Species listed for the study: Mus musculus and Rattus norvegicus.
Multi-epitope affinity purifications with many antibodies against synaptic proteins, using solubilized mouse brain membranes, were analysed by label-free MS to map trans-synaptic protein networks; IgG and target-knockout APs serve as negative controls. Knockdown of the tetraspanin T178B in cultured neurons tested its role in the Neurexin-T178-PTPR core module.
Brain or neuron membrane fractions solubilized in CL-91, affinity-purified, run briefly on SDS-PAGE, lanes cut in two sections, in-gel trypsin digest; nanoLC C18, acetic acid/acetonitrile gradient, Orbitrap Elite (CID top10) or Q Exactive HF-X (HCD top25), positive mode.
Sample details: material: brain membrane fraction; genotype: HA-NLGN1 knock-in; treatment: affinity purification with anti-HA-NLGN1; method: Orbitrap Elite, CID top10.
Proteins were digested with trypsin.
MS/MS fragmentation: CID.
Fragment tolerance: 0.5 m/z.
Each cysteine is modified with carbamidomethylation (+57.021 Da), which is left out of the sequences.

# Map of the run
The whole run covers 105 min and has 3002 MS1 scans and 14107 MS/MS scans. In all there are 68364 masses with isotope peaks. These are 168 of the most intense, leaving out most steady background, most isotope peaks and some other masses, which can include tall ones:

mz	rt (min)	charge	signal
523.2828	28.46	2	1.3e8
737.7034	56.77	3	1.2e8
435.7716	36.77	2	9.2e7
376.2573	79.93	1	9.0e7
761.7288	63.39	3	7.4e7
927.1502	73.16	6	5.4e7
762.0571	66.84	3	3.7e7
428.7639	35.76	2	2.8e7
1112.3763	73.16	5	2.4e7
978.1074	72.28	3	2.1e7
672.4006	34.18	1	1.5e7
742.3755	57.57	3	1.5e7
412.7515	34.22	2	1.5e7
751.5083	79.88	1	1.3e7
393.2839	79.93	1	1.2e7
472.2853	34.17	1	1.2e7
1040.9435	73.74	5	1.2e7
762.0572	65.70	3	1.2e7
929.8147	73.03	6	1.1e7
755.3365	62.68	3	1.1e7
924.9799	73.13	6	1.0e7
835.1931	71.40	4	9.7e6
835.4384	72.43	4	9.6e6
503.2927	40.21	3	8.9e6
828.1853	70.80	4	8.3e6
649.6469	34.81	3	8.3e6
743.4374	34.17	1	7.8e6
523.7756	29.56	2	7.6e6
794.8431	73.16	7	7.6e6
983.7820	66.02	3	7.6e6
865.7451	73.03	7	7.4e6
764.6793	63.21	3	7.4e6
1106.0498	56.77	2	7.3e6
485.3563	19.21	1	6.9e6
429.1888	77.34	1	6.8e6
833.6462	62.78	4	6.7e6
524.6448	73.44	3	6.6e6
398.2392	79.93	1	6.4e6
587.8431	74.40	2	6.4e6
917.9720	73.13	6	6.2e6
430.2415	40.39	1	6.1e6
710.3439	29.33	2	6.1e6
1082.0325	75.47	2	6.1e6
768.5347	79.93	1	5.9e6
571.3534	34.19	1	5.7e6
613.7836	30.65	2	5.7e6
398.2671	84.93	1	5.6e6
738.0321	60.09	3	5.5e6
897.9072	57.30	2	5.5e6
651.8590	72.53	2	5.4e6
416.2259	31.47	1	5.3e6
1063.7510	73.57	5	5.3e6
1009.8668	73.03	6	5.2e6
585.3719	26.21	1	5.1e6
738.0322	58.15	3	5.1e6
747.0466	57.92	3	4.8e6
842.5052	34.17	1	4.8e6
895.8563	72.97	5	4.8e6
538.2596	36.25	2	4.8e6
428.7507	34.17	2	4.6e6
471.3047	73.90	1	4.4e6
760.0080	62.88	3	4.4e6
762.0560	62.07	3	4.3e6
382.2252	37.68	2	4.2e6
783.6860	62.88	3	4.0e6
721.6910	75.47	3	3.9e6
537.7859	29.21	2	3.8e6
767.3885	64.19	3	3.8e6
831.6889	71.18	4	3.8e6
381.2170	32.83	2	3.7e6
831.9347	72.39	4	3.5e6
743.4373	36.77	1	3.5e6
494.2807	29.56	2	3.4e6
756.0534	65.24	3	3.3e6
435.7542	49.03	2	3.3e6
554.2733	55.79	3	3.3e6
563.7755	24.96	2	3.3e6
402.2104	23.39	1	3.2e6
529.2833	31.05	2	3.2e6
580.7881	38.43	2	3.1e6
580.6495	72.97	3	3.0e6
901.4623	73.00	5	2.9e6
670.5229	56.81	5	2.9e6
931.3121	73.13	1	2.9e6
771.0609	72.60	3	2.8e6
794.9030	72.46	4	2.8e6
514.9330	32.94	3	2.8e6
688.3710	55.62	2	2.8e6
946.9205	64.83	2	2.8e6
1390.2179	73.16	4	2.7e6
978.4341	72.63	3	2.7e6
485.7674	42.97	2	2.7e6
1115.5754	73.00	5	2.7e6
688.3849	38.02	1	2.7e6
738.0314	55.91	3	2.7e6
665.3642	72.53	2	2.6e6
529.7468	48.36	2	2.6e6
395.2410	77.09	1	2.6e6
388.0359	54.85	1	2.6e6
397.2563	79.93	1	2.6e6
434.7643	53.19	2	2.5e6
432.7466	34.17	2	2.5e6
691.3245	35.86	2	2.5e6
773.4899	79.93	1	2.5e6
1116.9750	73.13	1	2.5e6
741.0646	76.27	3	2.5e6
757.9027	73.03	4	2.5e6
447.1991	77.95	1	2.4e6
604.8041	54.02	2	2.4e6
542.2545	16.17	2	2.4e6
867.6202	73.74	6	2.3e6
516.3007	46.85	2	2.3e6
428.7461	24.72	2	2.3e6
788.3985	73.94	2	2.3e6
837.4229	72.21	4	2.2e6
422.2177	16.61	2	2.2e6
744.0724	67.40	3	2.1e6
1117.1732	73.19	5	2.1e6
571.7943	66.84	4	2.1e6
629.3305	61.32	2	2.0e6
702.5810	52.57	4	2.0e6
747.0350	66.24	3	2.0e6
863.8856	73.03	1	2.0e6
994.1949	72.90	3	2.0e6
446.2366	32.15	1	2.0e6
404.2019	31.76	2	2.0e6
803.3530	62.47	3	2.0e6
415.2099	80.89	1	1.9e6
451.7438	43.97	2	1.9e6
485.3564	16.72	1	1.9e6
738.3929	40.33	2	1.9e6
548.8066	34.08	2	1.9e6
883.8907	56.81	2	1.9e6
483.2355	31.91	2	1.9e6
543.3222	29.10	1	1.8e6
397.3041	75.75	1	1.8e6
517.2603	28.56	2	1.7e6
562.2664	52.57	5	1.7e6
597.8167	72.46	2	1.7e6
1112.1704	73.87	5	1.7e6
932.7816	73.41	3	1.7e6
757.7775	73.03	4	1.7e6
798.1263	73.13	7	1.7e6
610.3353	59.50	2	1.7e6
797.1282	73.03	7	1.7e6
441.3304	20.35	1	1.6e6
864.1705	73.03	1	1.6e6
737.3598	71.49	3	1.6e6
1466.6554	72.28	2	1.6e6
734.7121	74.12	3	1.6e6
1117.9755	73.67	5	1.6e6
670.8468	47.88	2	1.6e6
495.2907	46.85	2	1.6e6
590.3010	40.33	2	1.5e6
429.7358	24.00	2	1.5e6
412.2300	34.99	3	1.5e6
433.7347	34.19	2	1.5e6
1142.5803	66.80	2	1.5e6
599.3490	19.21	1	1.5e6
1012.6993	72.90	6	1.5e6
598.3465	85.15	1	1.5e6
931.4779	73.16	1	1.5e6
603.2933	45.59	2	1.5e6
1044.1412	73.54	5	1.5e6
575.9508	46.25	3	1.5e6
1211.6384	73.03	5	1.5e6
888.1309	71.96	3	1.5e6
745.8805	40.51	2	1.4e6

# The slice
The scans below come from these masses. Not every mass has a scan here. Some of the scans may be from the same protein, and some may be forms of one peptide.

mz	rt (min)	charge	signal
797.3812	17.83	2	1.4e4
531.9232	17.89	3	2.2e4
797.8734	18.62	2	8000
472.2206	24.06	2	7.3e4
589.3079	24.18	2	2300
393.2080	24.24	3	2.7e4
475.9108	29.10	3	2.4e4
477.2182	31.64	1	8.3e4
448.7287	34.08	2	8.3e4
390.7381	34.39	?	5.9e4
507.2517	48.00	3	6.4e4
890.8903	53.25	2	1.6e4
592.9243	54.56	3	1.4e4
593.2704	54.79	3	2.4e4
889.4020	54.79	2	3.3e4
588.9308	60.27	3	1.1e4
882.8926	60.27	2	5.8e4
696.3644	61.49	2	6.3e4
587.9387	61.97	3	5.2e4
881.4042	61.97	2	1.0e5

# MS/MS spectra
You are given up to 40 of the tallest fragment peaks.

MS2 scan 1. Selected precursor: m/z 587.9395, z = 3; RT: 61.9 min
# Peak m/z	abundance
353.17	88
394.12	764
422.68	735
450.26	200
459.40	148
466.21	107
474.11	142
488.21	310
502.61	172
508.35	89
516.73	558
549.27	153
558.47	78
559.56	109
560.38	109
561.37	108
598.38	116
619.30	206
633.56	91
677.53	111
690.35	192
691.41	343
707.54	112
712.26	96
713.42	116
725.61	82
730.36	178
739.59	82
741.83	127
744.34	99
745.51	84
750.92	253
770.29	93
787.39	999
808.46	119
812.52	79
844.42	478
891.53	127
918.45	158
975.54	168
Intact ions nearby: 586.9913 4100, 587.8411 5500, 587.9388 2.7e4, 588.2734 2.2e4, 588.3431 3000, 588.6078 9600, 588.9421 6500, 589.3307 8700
Peak labels: 394.12 y(7)++ or b(7)++ | 422.68 y(8)++ | 459.40 y(4) | 488.21 b(9)++ or y(9)++ | 516.73 y(10)++ | 549.27 b(5)-H2O | 598.38 y(11)++ | 619.30 y(5) | 677.53 y(13)++ | 690.35 y(6) | 712.26 b(6)-H2O | 713.42 b(6)-NH3 | 730.36 b(6) | 750.92 y(14)++ | 770.29 b(7)-NH3 or y(7)-NH3 | 787.39 y(7) or b(7) | 844.42 y(8) | 918.45 b(8) | 975.54 y(9) or b(9)
Top candidate: FNFSAYGMGPACLQAK (0.99)
From: Glycine receptor subunit alpha-1 (Glra1, Q64018, Mus musculus)

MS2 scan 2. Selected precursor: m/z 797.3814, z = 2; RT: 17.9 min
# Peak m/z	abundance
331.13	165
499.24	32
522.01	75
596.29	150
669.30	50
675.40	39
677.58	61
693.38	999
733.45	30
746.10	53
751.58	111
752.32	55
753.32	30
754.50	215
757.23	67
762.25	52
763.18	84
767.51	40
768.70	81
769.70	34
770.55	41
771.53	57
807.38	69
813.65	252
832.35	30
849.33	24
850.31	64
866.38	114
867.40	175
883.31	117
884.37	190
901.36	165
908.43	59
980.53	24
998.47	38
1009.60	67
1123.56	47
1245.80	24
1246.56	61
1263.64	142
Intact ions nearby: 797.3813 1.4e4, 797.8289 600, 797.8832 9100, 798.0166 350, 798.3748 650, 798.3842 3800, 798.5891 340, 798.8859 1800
Peak labels: 331.13 y(3) | 499.24 y(5) | 596.29 y(6) | 669.30 b(7)-NH3 | 675.40 y(7)-H2O | 693.38 y(7) | 733.45 y(14)++ | 768.70 y(15)++ | 807.38 y(8) | 883.31 b(9)-H2O | 884.37 b(9)-NH3 | 901.36 b(9) | 908.43 y(9) | 980.53 b(10)-H2O | 998.47 b(10) | 1009.60 y(10) | 1123.56 y(11) | 1246.56 b(13)-NH3 | 1263.64 b(13)
Top candidate: GANNNNTTNPPPAPSK (0.99)
From: Glycine receptor subunit alpha-1 (Glra1, Q64018, Mus musculus)

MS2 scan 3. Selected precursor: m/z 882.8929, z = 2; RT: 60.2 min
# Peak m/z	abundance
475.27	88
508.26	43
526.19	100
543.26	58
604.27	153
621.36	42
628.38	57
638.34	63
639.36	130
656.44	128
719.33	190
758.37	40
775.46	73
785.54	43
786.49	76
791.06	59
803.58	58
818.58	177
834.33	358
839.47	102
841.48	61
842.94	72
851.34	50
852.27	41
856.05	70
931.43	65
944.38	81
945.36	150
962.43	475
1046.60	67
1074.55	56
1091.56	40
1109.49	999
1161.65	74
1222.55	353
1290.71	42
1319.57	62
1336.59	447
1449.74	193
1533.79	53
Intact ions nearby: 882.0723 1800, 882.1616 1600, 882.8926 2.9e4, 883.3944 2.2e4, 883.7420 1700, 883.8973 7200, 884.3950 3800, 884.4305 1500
Peak labels: 475.27 y(5) | 526.19 b(5)-NH3 | 543.26 b(5) | 604.27 y(6) | 628.38 a(6) | 638.34 b(6)-H2O | 639.36 b(6)-NH3 | 656.44 b(6) | 719.33 y(7) | 775.46 a(7) | 785.54 b(7)-H2O | 786.49 b(7)-NH3 | 791.06 y(14)++ | 803.58 b(7) | 834.33 y(8) | 839.47 y(15)++ | 931.43 b(8) | 944.38 y(9)-H2O | 945.36 y(9)-NH3 | 962.43 y(9) | 1046.60 b(9) | 1091.56 y(10)-H2O | 1109.49 y(10) | 1161.65 b(10) | 1222.55 y(11) | 1290.71 b(11) | 1336.59 y(12) | 1449.74 y(13) | 1533.79 b(14)
Top candidate: SPMLNLFQDDEGGEGR (0.99)
From: Glycine receptor subunit alpha-1 (Glra1, Q64018, Mus musculus)

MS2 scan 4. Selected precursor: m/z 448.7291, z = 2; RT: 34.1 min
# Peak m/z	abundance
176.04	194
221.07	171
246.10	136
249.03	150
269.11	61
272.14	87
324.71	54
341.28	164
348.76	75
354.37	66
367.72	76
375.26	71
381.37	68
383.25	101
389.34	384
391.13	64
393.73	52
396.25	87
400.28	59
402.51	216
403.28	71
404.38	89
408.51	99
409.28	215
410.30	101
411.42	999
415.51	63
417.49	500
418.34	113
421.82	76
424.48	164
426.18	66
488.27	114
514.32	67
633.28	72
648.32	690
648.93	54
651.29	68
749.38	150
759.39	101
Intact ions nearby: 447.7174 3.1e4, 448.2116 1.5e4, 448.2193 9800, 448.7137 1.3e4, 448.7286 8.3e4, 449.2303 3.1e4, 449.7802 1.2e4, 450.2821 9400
Peak labels: 221.07 a(2) | 246.10 y(2) | 249.03 b(2) | 324.71 y(5)++ | 391.13 b(3)-H2O | 409.28 b(3) | 488.27 y(4) | 633.28 b(5)-H2O | 648.32 y(5) | 651.29 b(5) | 749.38 y(6)
Top candidate: FTCIEVK (0.99)
From: Glycine receptor subunit alpha-2 (Glra2, Q7TNC8, Mus musculus) (or a close relative)

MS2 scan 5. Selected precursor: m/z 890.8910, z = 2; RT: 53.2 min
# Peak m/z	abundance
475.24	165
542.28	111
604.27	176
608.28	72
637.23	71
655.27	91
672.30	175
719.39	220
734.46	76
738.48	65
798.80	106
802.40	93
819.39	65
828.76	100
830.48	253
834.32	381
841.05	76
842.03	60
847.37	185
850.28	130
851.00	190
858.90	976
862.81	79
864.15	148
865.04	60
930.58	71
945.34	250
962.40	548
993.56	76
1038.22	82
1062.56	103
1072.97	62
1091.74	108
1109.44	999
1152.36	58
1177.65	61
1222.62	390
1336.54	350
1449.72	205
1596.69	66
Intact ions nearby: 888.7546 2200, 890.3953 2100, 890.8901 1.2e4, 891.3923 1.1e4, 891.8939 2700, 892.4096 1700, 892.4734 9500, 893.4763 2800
Compared with scan 3, the neutral mass is about 16.00 Da heavier. Recurring here: that scan's y(6), y(7), y(8), y(9), y(10), y(11), y(12) and y(13). Shifted by that mass, divided by the ion's charge: that scan's b(6) to 672.30, b(7) to 819.39, b(9) to 1062.56, b(10) to 1177.65, y(14)++ to 798.80.
Peak labels: 475.24 y(5) | 542.28 b(5)-NH3 | 604.27 y(6) | 655.27 b(6)-NH3 | 672.30 b(6) | 719.39 y(7) | 798.80 y(14)++ | 802.40 b(7)-NH3 | 819.39 b(7) | 834.32 y(8) | 847.37 y(15)++ | 930.58 b(8)-NH3 | 945.34 y(9)-NH3 | 962.40 y(9) | 1062.56 b(9) | 1109.44 y(10) | 1177.65 b(10) | 1222.62 y(11) | 1336.54 y(12) | 1449.72 y(13) | 1596.69 y(14)
Top candidate: SPM(+15.99)LNLFQDDEGGEGR (0.99)
From: Glycine receptor subunit alpha-1 (Glra1, Q64018, Mus musculus)

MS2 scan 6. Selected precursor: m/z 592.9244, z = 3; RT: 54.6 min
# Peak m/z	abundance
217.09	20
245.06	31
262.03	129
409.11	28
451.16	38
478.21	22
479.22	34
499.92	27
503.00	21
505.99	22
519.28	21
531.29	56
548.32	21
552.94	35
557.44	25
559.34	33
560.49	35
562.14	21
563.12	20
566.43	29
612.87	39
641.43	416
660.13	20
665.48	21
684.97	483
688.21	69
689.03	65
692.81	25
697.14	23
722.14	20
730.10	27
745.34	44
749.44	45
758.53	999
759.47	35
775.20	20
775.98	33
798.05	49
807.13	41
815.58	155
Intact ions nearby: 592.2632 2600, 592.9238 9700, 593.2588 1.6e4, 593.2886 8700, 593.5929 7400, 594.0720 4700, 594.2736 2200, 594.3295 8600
Peak labels: 245.06 b(2)-NH3 | 262.03 b(2) | 409.11 b(3) | 478.21 b(4)-H2O | 479.22 b(4)-NH3 | 519.28 y(4) | 531.29 y(9)++ | 612.87 y(10)++ | 641.43 y(11)++ | 684.97 y(12)++ | 758.53 y(13)++ | 815.58 y(14)++ or b(14)++
Top candidate: FNFSGYGMGHCLQMK (0.99)
From: Glycine receptor subunit alpha-2 (Glra2, Q7TNC8, Mus musculus)

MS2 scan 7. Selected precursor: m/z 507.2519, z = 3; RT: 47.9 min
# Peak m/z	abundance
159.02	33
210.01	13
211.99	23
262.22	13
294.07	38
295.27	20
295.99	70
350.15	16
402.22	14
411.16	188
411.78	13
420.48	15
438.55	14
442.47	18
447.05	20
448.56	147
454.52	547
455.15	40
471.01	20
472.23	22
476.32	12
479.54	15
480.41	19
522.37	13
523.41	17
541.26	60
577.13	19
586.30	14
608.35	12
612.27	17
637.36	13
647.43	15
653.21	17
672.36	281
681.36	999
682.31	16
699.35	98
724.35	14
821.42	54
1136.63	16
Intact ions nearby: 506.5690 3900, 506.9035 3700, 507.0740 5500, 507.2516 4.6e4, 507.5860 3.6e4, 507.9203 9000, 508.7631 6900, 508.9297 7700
Peak labels: 159.02 b(2) | 411.16 y(7)++ | 448.56 y(12)-H2O+++ | 454.52 y(12)+++ or y(8)++ | 672.36 y(12)-H2O++ | 681.36 y(12)++ | 699.35 b(7) | 821.42 y(7)
Top candidate: SAPKPMSPSDFLDK (0.99)
From: Glycine receptor subunit alpha-1 (Glra1, Q64018, Mus musculus)

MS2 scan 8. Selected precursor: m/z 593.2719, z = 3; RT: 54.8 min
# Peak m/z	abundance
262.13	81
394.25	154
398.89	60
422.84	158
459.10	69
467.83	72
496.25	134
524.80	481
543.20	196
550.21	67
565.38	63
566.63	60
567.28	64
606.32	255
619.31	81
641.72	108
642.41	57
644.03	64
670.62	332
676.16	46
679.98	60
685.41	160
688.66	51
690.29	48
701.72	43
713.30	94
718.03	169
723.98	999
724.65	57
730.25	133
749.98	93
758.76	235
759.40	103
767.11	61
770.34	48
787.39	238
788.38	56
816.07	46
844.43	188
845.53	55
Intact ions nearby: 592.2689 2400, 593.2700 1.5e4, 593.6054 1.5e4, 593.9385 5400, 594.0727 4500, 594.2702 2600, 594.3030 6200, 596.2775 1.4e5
Against scan 1, the neutral mass is about 16.00 Da heavier. Recurring here: that scan's b(6), y(5), y(6), y(8) and y(8)++. Shifted by that mass, divided by the ion's charge: scan 1's y(10)++ to 524.80, y(11)++ to 606.32, y(13)++ to 685.41, y(14)++ to 758.76.
Peak labels: 262.13 b(2) | 394.25 y(7)++ or b(7)++ | 422.84 y(8)++ | 467.83 b(8)++ | 496.25 b(4) or y(9)++ | 524.80 y(10)++ | 550.21 b(5)-NH3 | 567.28 b(5) | 606.32 y(11)++ | 619.31 y(5) | 641.72 y(12)++ | 685.41 y(13)++ | 690.29 y(6) | 713.30 b(6)-NH3 | 730.25 b(6) | 749.98 y(14)-H2O++ | 758.76 y(14)++ | 787.39 y(7) | 788.38 y(7) isotope | 816.07 y(15)++ | 844.43 y(8) | 845.53 y(8) isotope
Top candidate: FNFSAYGM(+15.99)GPACLQAK (0.99)
From: Glycine receptor subunit alpha-1 (Glra1, Q64018, Mus musculus)

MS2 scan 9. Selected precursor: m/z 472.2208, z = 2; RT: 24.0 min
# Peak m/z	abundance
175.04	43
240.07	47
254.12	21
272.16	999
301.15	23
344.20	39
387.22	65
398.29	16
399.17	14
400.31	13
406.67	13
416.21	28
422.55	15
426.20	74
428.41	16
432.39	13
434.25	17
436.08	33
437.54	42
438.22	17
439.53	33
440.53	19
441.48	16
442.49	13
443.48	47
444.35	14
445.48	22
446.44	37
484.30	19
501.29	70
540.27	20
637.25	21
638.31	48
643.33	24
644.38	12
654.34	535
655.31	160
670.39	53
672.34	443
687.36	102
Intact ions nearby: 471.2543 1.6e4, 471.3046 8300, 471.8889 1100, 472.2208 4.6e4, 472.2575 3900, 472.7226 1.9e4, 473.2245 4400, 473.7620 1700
Peak labels: 175.04 y(1) | 240.07 b(2)-NH3 | 254.12 y(2)-H2O | 272.16 y(2) | 344.20 y(5)++ | 387.22 y(3) | 426.20 b(3)-NH3 | 501.29 y(4) | 654.34 b(5)-H2O | 670.39 y(5)-NH3 | 672.34 b(5) | 687.36 y(5)
Top candidate: QQWNDPR (0.98)
From: Glycine receptor subunit alpha-1 (Glra1, Q64018, Mus musculus) (or a close relative)

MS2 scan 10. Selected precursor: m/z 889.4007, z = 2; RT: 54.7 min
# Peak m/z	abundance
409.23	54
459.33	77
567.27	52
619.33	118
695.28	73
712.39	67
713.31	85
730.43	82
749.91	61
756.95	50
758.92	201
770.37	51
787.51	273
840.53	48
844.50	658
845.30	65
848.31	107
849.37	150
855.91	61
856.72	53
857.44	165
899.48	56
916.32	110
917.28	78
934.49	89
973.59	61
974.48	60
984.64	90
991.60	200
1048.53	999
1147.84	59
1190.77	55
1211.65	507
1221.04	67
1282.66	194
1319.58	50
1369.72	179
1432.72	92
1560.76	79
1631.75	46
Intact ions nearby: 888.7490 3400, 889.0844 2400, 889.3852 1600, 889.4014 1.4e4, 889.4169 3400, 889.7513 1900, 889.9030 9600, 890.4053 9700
The same neutral mass as scan 8, at another charge and at about the same time. Shared peaks include scan 8's b(5), b(6), y(5), y(8) and y(14)++.
Peak labels: 409.23 b(3) | 459.33 y(4) | 567.27 b(5) | 619.33 y(5) | 712.39 b(6)-H2O | 713.31 b(6)-NH3 | 730.43 b(6) | 749.91 y(14)-H2O++ | 758.92 y(14)++ | 770.37 b(7)-NH3 | 787.51 y(7) or b(7) | 844.50 y(8) | 845.30 y(8) isotope | 916.32 b(8)-H2O | 917.28 b(8)-H2O isotope | 934.49 b(8) | 991.60 y(9) | 1048.53 y(10) | 1211.65 y(11) | 1282.66 y(12) | 1319.58 b(12) | 1369.72 y(13) | 1432.72 b(13) | 1560.76 b(14) | 1631.75 b(15)
Top candidate: FNFSAYGM(+15.99)GPACLQAK (0.99)
From: Glycine receptor subunit alpha-1 (Glra1, Q64018, Mus musculus)

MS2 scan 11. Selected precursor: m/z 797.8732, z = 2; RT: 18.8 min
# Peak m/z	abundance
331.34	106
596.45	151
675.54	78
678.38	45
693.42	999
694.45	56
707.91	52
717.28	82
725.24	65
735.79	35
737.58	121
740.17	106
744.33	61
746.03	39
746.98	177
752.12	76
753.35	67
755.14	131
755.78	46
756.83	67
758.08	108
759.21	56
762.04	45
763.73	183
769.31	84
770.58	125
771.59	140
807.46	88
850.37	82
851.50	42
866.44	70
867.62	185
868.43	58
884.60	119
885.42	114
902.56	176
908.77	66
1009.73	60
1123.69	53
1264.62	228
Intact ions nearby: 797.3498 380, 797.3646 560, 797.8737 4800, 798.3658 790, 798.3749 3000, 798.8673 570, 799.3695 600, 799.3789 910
Peak labels: 331.34 y(3) | 596.45 y(6) | 675.54 y(7)-H2O | 693.42 y(7) | 694.45 y(7) isotope | 769.31 y(15)++ | 807.46 y(8) | 902.56 b(9) | 1009.73 y(10) | 1123.69 y(11) | 1264.62 b(13)
Top candidate: GAN(+0.98)NNNTTNPPPAPSK (0.30); alternatively GANNN(+0.98)NTTNPPPAPSK (0.30); alternatively GANN(+0.98)NNTTNPPPAPSK (0.30)
From: Glycine receptor subunit alpha-1 (Glra1, Q64018, Mus musculus)

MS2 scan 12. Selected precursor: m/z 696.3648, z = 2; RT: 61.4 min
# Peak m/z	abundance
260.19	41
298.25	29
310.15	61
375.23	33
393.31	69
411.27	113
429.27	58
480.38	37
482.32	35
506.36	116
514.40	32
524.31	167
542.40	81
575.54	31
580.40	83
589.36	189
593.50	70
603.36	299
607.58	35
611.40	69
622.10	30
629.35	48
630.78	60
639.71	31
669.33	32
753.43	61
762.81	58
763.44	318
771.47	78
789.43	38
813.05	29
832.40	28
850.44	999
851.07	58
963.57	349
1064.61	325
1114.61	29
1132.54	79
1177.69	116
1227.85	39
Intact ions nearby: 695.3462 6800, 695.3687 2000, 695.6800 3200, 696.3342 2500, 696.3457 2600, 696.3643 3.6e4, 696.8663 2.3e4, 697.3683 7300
Peak labels: 260.19 y(2) | 310.15 b(3)-H2O | 375.23 y(3) | 411.27 b(4)-H2O | 429.27 b(4) | 482.32 y(8)++ | 506.36 y(4) | 514.40 a(5) | 524.31 b(5)-H2O | 542.40 b(5) | 580.40 y(10)-H2O++ | 589.36 y(10)++ | 603.36 y(5) | 611.40 b(6)-H2O | 629.35 b(6) | 763.44 y(6) | 771.47 b(7)-H2O | 789.43 b(7) | 832.40 y(7)-H2O | 850.44 y(7) | 963.57 y(8) | 1064.61 y(9) | 1114.61 b(10)-H2O | 1132.54 b(10) | 1177.69 y(10)
Top candidate: LTLTLSCPMDLK (0.99)
From: Glycine receptor subunit alpha-3 (Glra3, Q91XP5, Mus musculus) (or a close relative)

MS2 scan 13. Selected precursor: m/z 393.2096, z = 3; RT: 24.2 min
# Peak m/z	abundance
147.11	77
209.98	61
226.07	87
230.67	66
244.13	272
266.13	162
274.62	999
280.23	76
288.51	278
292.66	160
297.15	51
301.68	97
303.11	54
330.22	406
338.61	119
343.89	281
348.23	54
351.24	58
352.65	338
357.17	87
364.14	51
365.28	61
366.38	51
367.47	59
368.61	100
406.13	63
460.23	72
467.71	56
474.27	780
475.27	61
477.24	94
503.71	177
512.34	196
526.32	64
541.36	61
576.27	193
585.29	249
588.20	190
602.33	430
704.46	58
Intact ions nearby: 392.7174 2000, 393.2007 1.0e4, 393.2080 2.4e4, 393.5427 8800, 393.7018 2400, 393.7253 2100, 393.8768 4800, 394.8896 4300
Peak labels: 147.11 y(1) | 226.07 y(2)-H2O | 244.13 y(2) | 288.51 b(6)++ | 301.68 y(5)++ | 343.89 b(7)-H2O++ | 351.24 y(6)++ | 352.65 b(7)++ | 357.17 y(3)-H2O | 406.13 b(4) | 460.23 b(5)-NH3 | 467.71 b(9)++ | 474.27 y(4) | 475.27 y(4) isotope | 477.24 b(5) | 512.34 y(9)++ | 576.27 b(6) | 585.29 y(5)-NH3 | 602.33 y(5) | 704.46 b(7)
Top candidate: GPNHAVQVMPK (0.99)
From: Glycine receptor subunit alpha-3 (Glra3, Q91XP5, Mus musculus)

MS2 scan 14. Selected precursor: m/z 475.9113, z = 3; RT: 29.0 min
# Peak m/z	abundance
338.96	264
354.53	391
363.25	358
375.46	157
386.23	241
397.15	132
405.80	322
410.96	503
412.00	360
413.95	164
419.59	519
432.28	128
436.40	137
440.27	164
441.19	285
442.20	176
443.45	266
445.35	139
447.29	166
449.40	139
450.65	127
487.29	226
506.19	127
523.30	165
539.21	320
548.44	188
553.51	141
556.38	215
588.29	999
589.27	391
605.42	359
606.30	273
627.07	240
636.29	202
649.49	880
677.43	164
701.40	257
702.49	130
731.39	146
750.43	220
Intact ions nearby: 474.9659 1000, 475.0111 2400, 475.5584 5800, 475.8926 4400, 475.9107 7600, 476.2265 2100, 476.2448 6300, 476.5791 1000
Peak labels: 363.25 b(6)++ | 386.23 y(3) | 419.59 b(7)++ | 487.29 y(4) | 539.21 b(5) | 548.44 y(9)++ | 588.29 y(5) | 589.27 y(5) isotope | 649.49 y(11)++ | 701.40 y(6) | 702.49 y(6) isotope
Top candidate: KSDAHWITTPNR (0.99)
From: Gamma-aminobutyric acid receptor subunit gamma-1 (Gabrg1, Q9R0Y8, Mus musculus)

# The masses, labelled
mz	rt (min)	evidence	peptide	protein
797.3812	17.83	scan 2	GANNNNTTNPPPAPSK	Glra1
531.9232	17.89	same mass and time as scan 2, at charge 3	GANNNNTTNPPPAPSK	Glra1
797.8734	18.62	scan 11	GAN(+0.98)NNNTTNPPPAPSK (site uncertain)	Glra1
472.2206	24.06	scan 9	QQWNDPR	Glra1 (or a close relative)
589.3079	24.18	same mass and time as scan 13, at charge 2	GPNHAVQVMPK	Glra3
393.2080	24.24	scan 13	GPNHAVQVMPK	Glra3
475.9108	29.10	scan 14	KSDAHWITTPNR	Gabrg1
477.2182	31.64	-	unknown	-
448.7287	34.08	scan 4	FTCIEVK	Glra2 (or a close relative)
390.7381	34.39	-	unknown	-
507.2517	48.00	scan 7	SAPKPMSPSDFLDK	Glra1
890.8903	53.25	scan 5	SPM(+15.99)LNLFQDDEGGEGR	Glra1
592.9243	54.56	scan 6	FNFSGYGMGHCLQMK	Glra2
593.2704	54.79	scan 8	FNFSAYGM(+15.99)GPACLQAK	Glra1
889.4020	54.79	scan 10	FNFSAYGM(+15.99)GPACLQAK	Glra1
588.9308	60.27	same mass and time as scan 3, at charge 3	SPMLNLFQDDEGGEGR	Glra1
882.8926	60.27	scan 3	SPMLNLFQDDEGGEGR	Glra1
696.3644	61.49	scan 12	LTLTLSCPMDLK	Glra3 (or a close relative)
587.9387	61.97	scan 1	FNFSAYGMGPACLQAK	Glra1
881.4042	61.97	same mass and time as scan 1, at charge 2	FNFSAYGMGPACLQAK	Glra1

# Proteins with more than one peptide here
- Scans 1, 2, 3, 5, 7, 8, 9, 10 and 11: 5 peptides of Glycine receptor subunit alpha-1 (Glra1, Q64018, Mus musculus). These scans cover residues 31-44, 94-100, 354-385 and 392-407 of its 457 residues. 1 of the peptides could also come from a close relative.
- Scans 4 and 6: 2 peptides of Glycine receptor subunit alpha-2 (Glra2, Q7TNC8, Mus musculus). These scans cover residues 241-247 and 370-384 of its 452 residues. 1 of the peptides could also come from a close relative.
- Scans 12 and 13: 2 peptides of Glycine receptor subunit alpha-3 (Glra3, Q91XP5, Mus musculus). These scans cover residues 165-176 and 402-412 of its 464 residues. 1 of the peptides could also come from a close relative.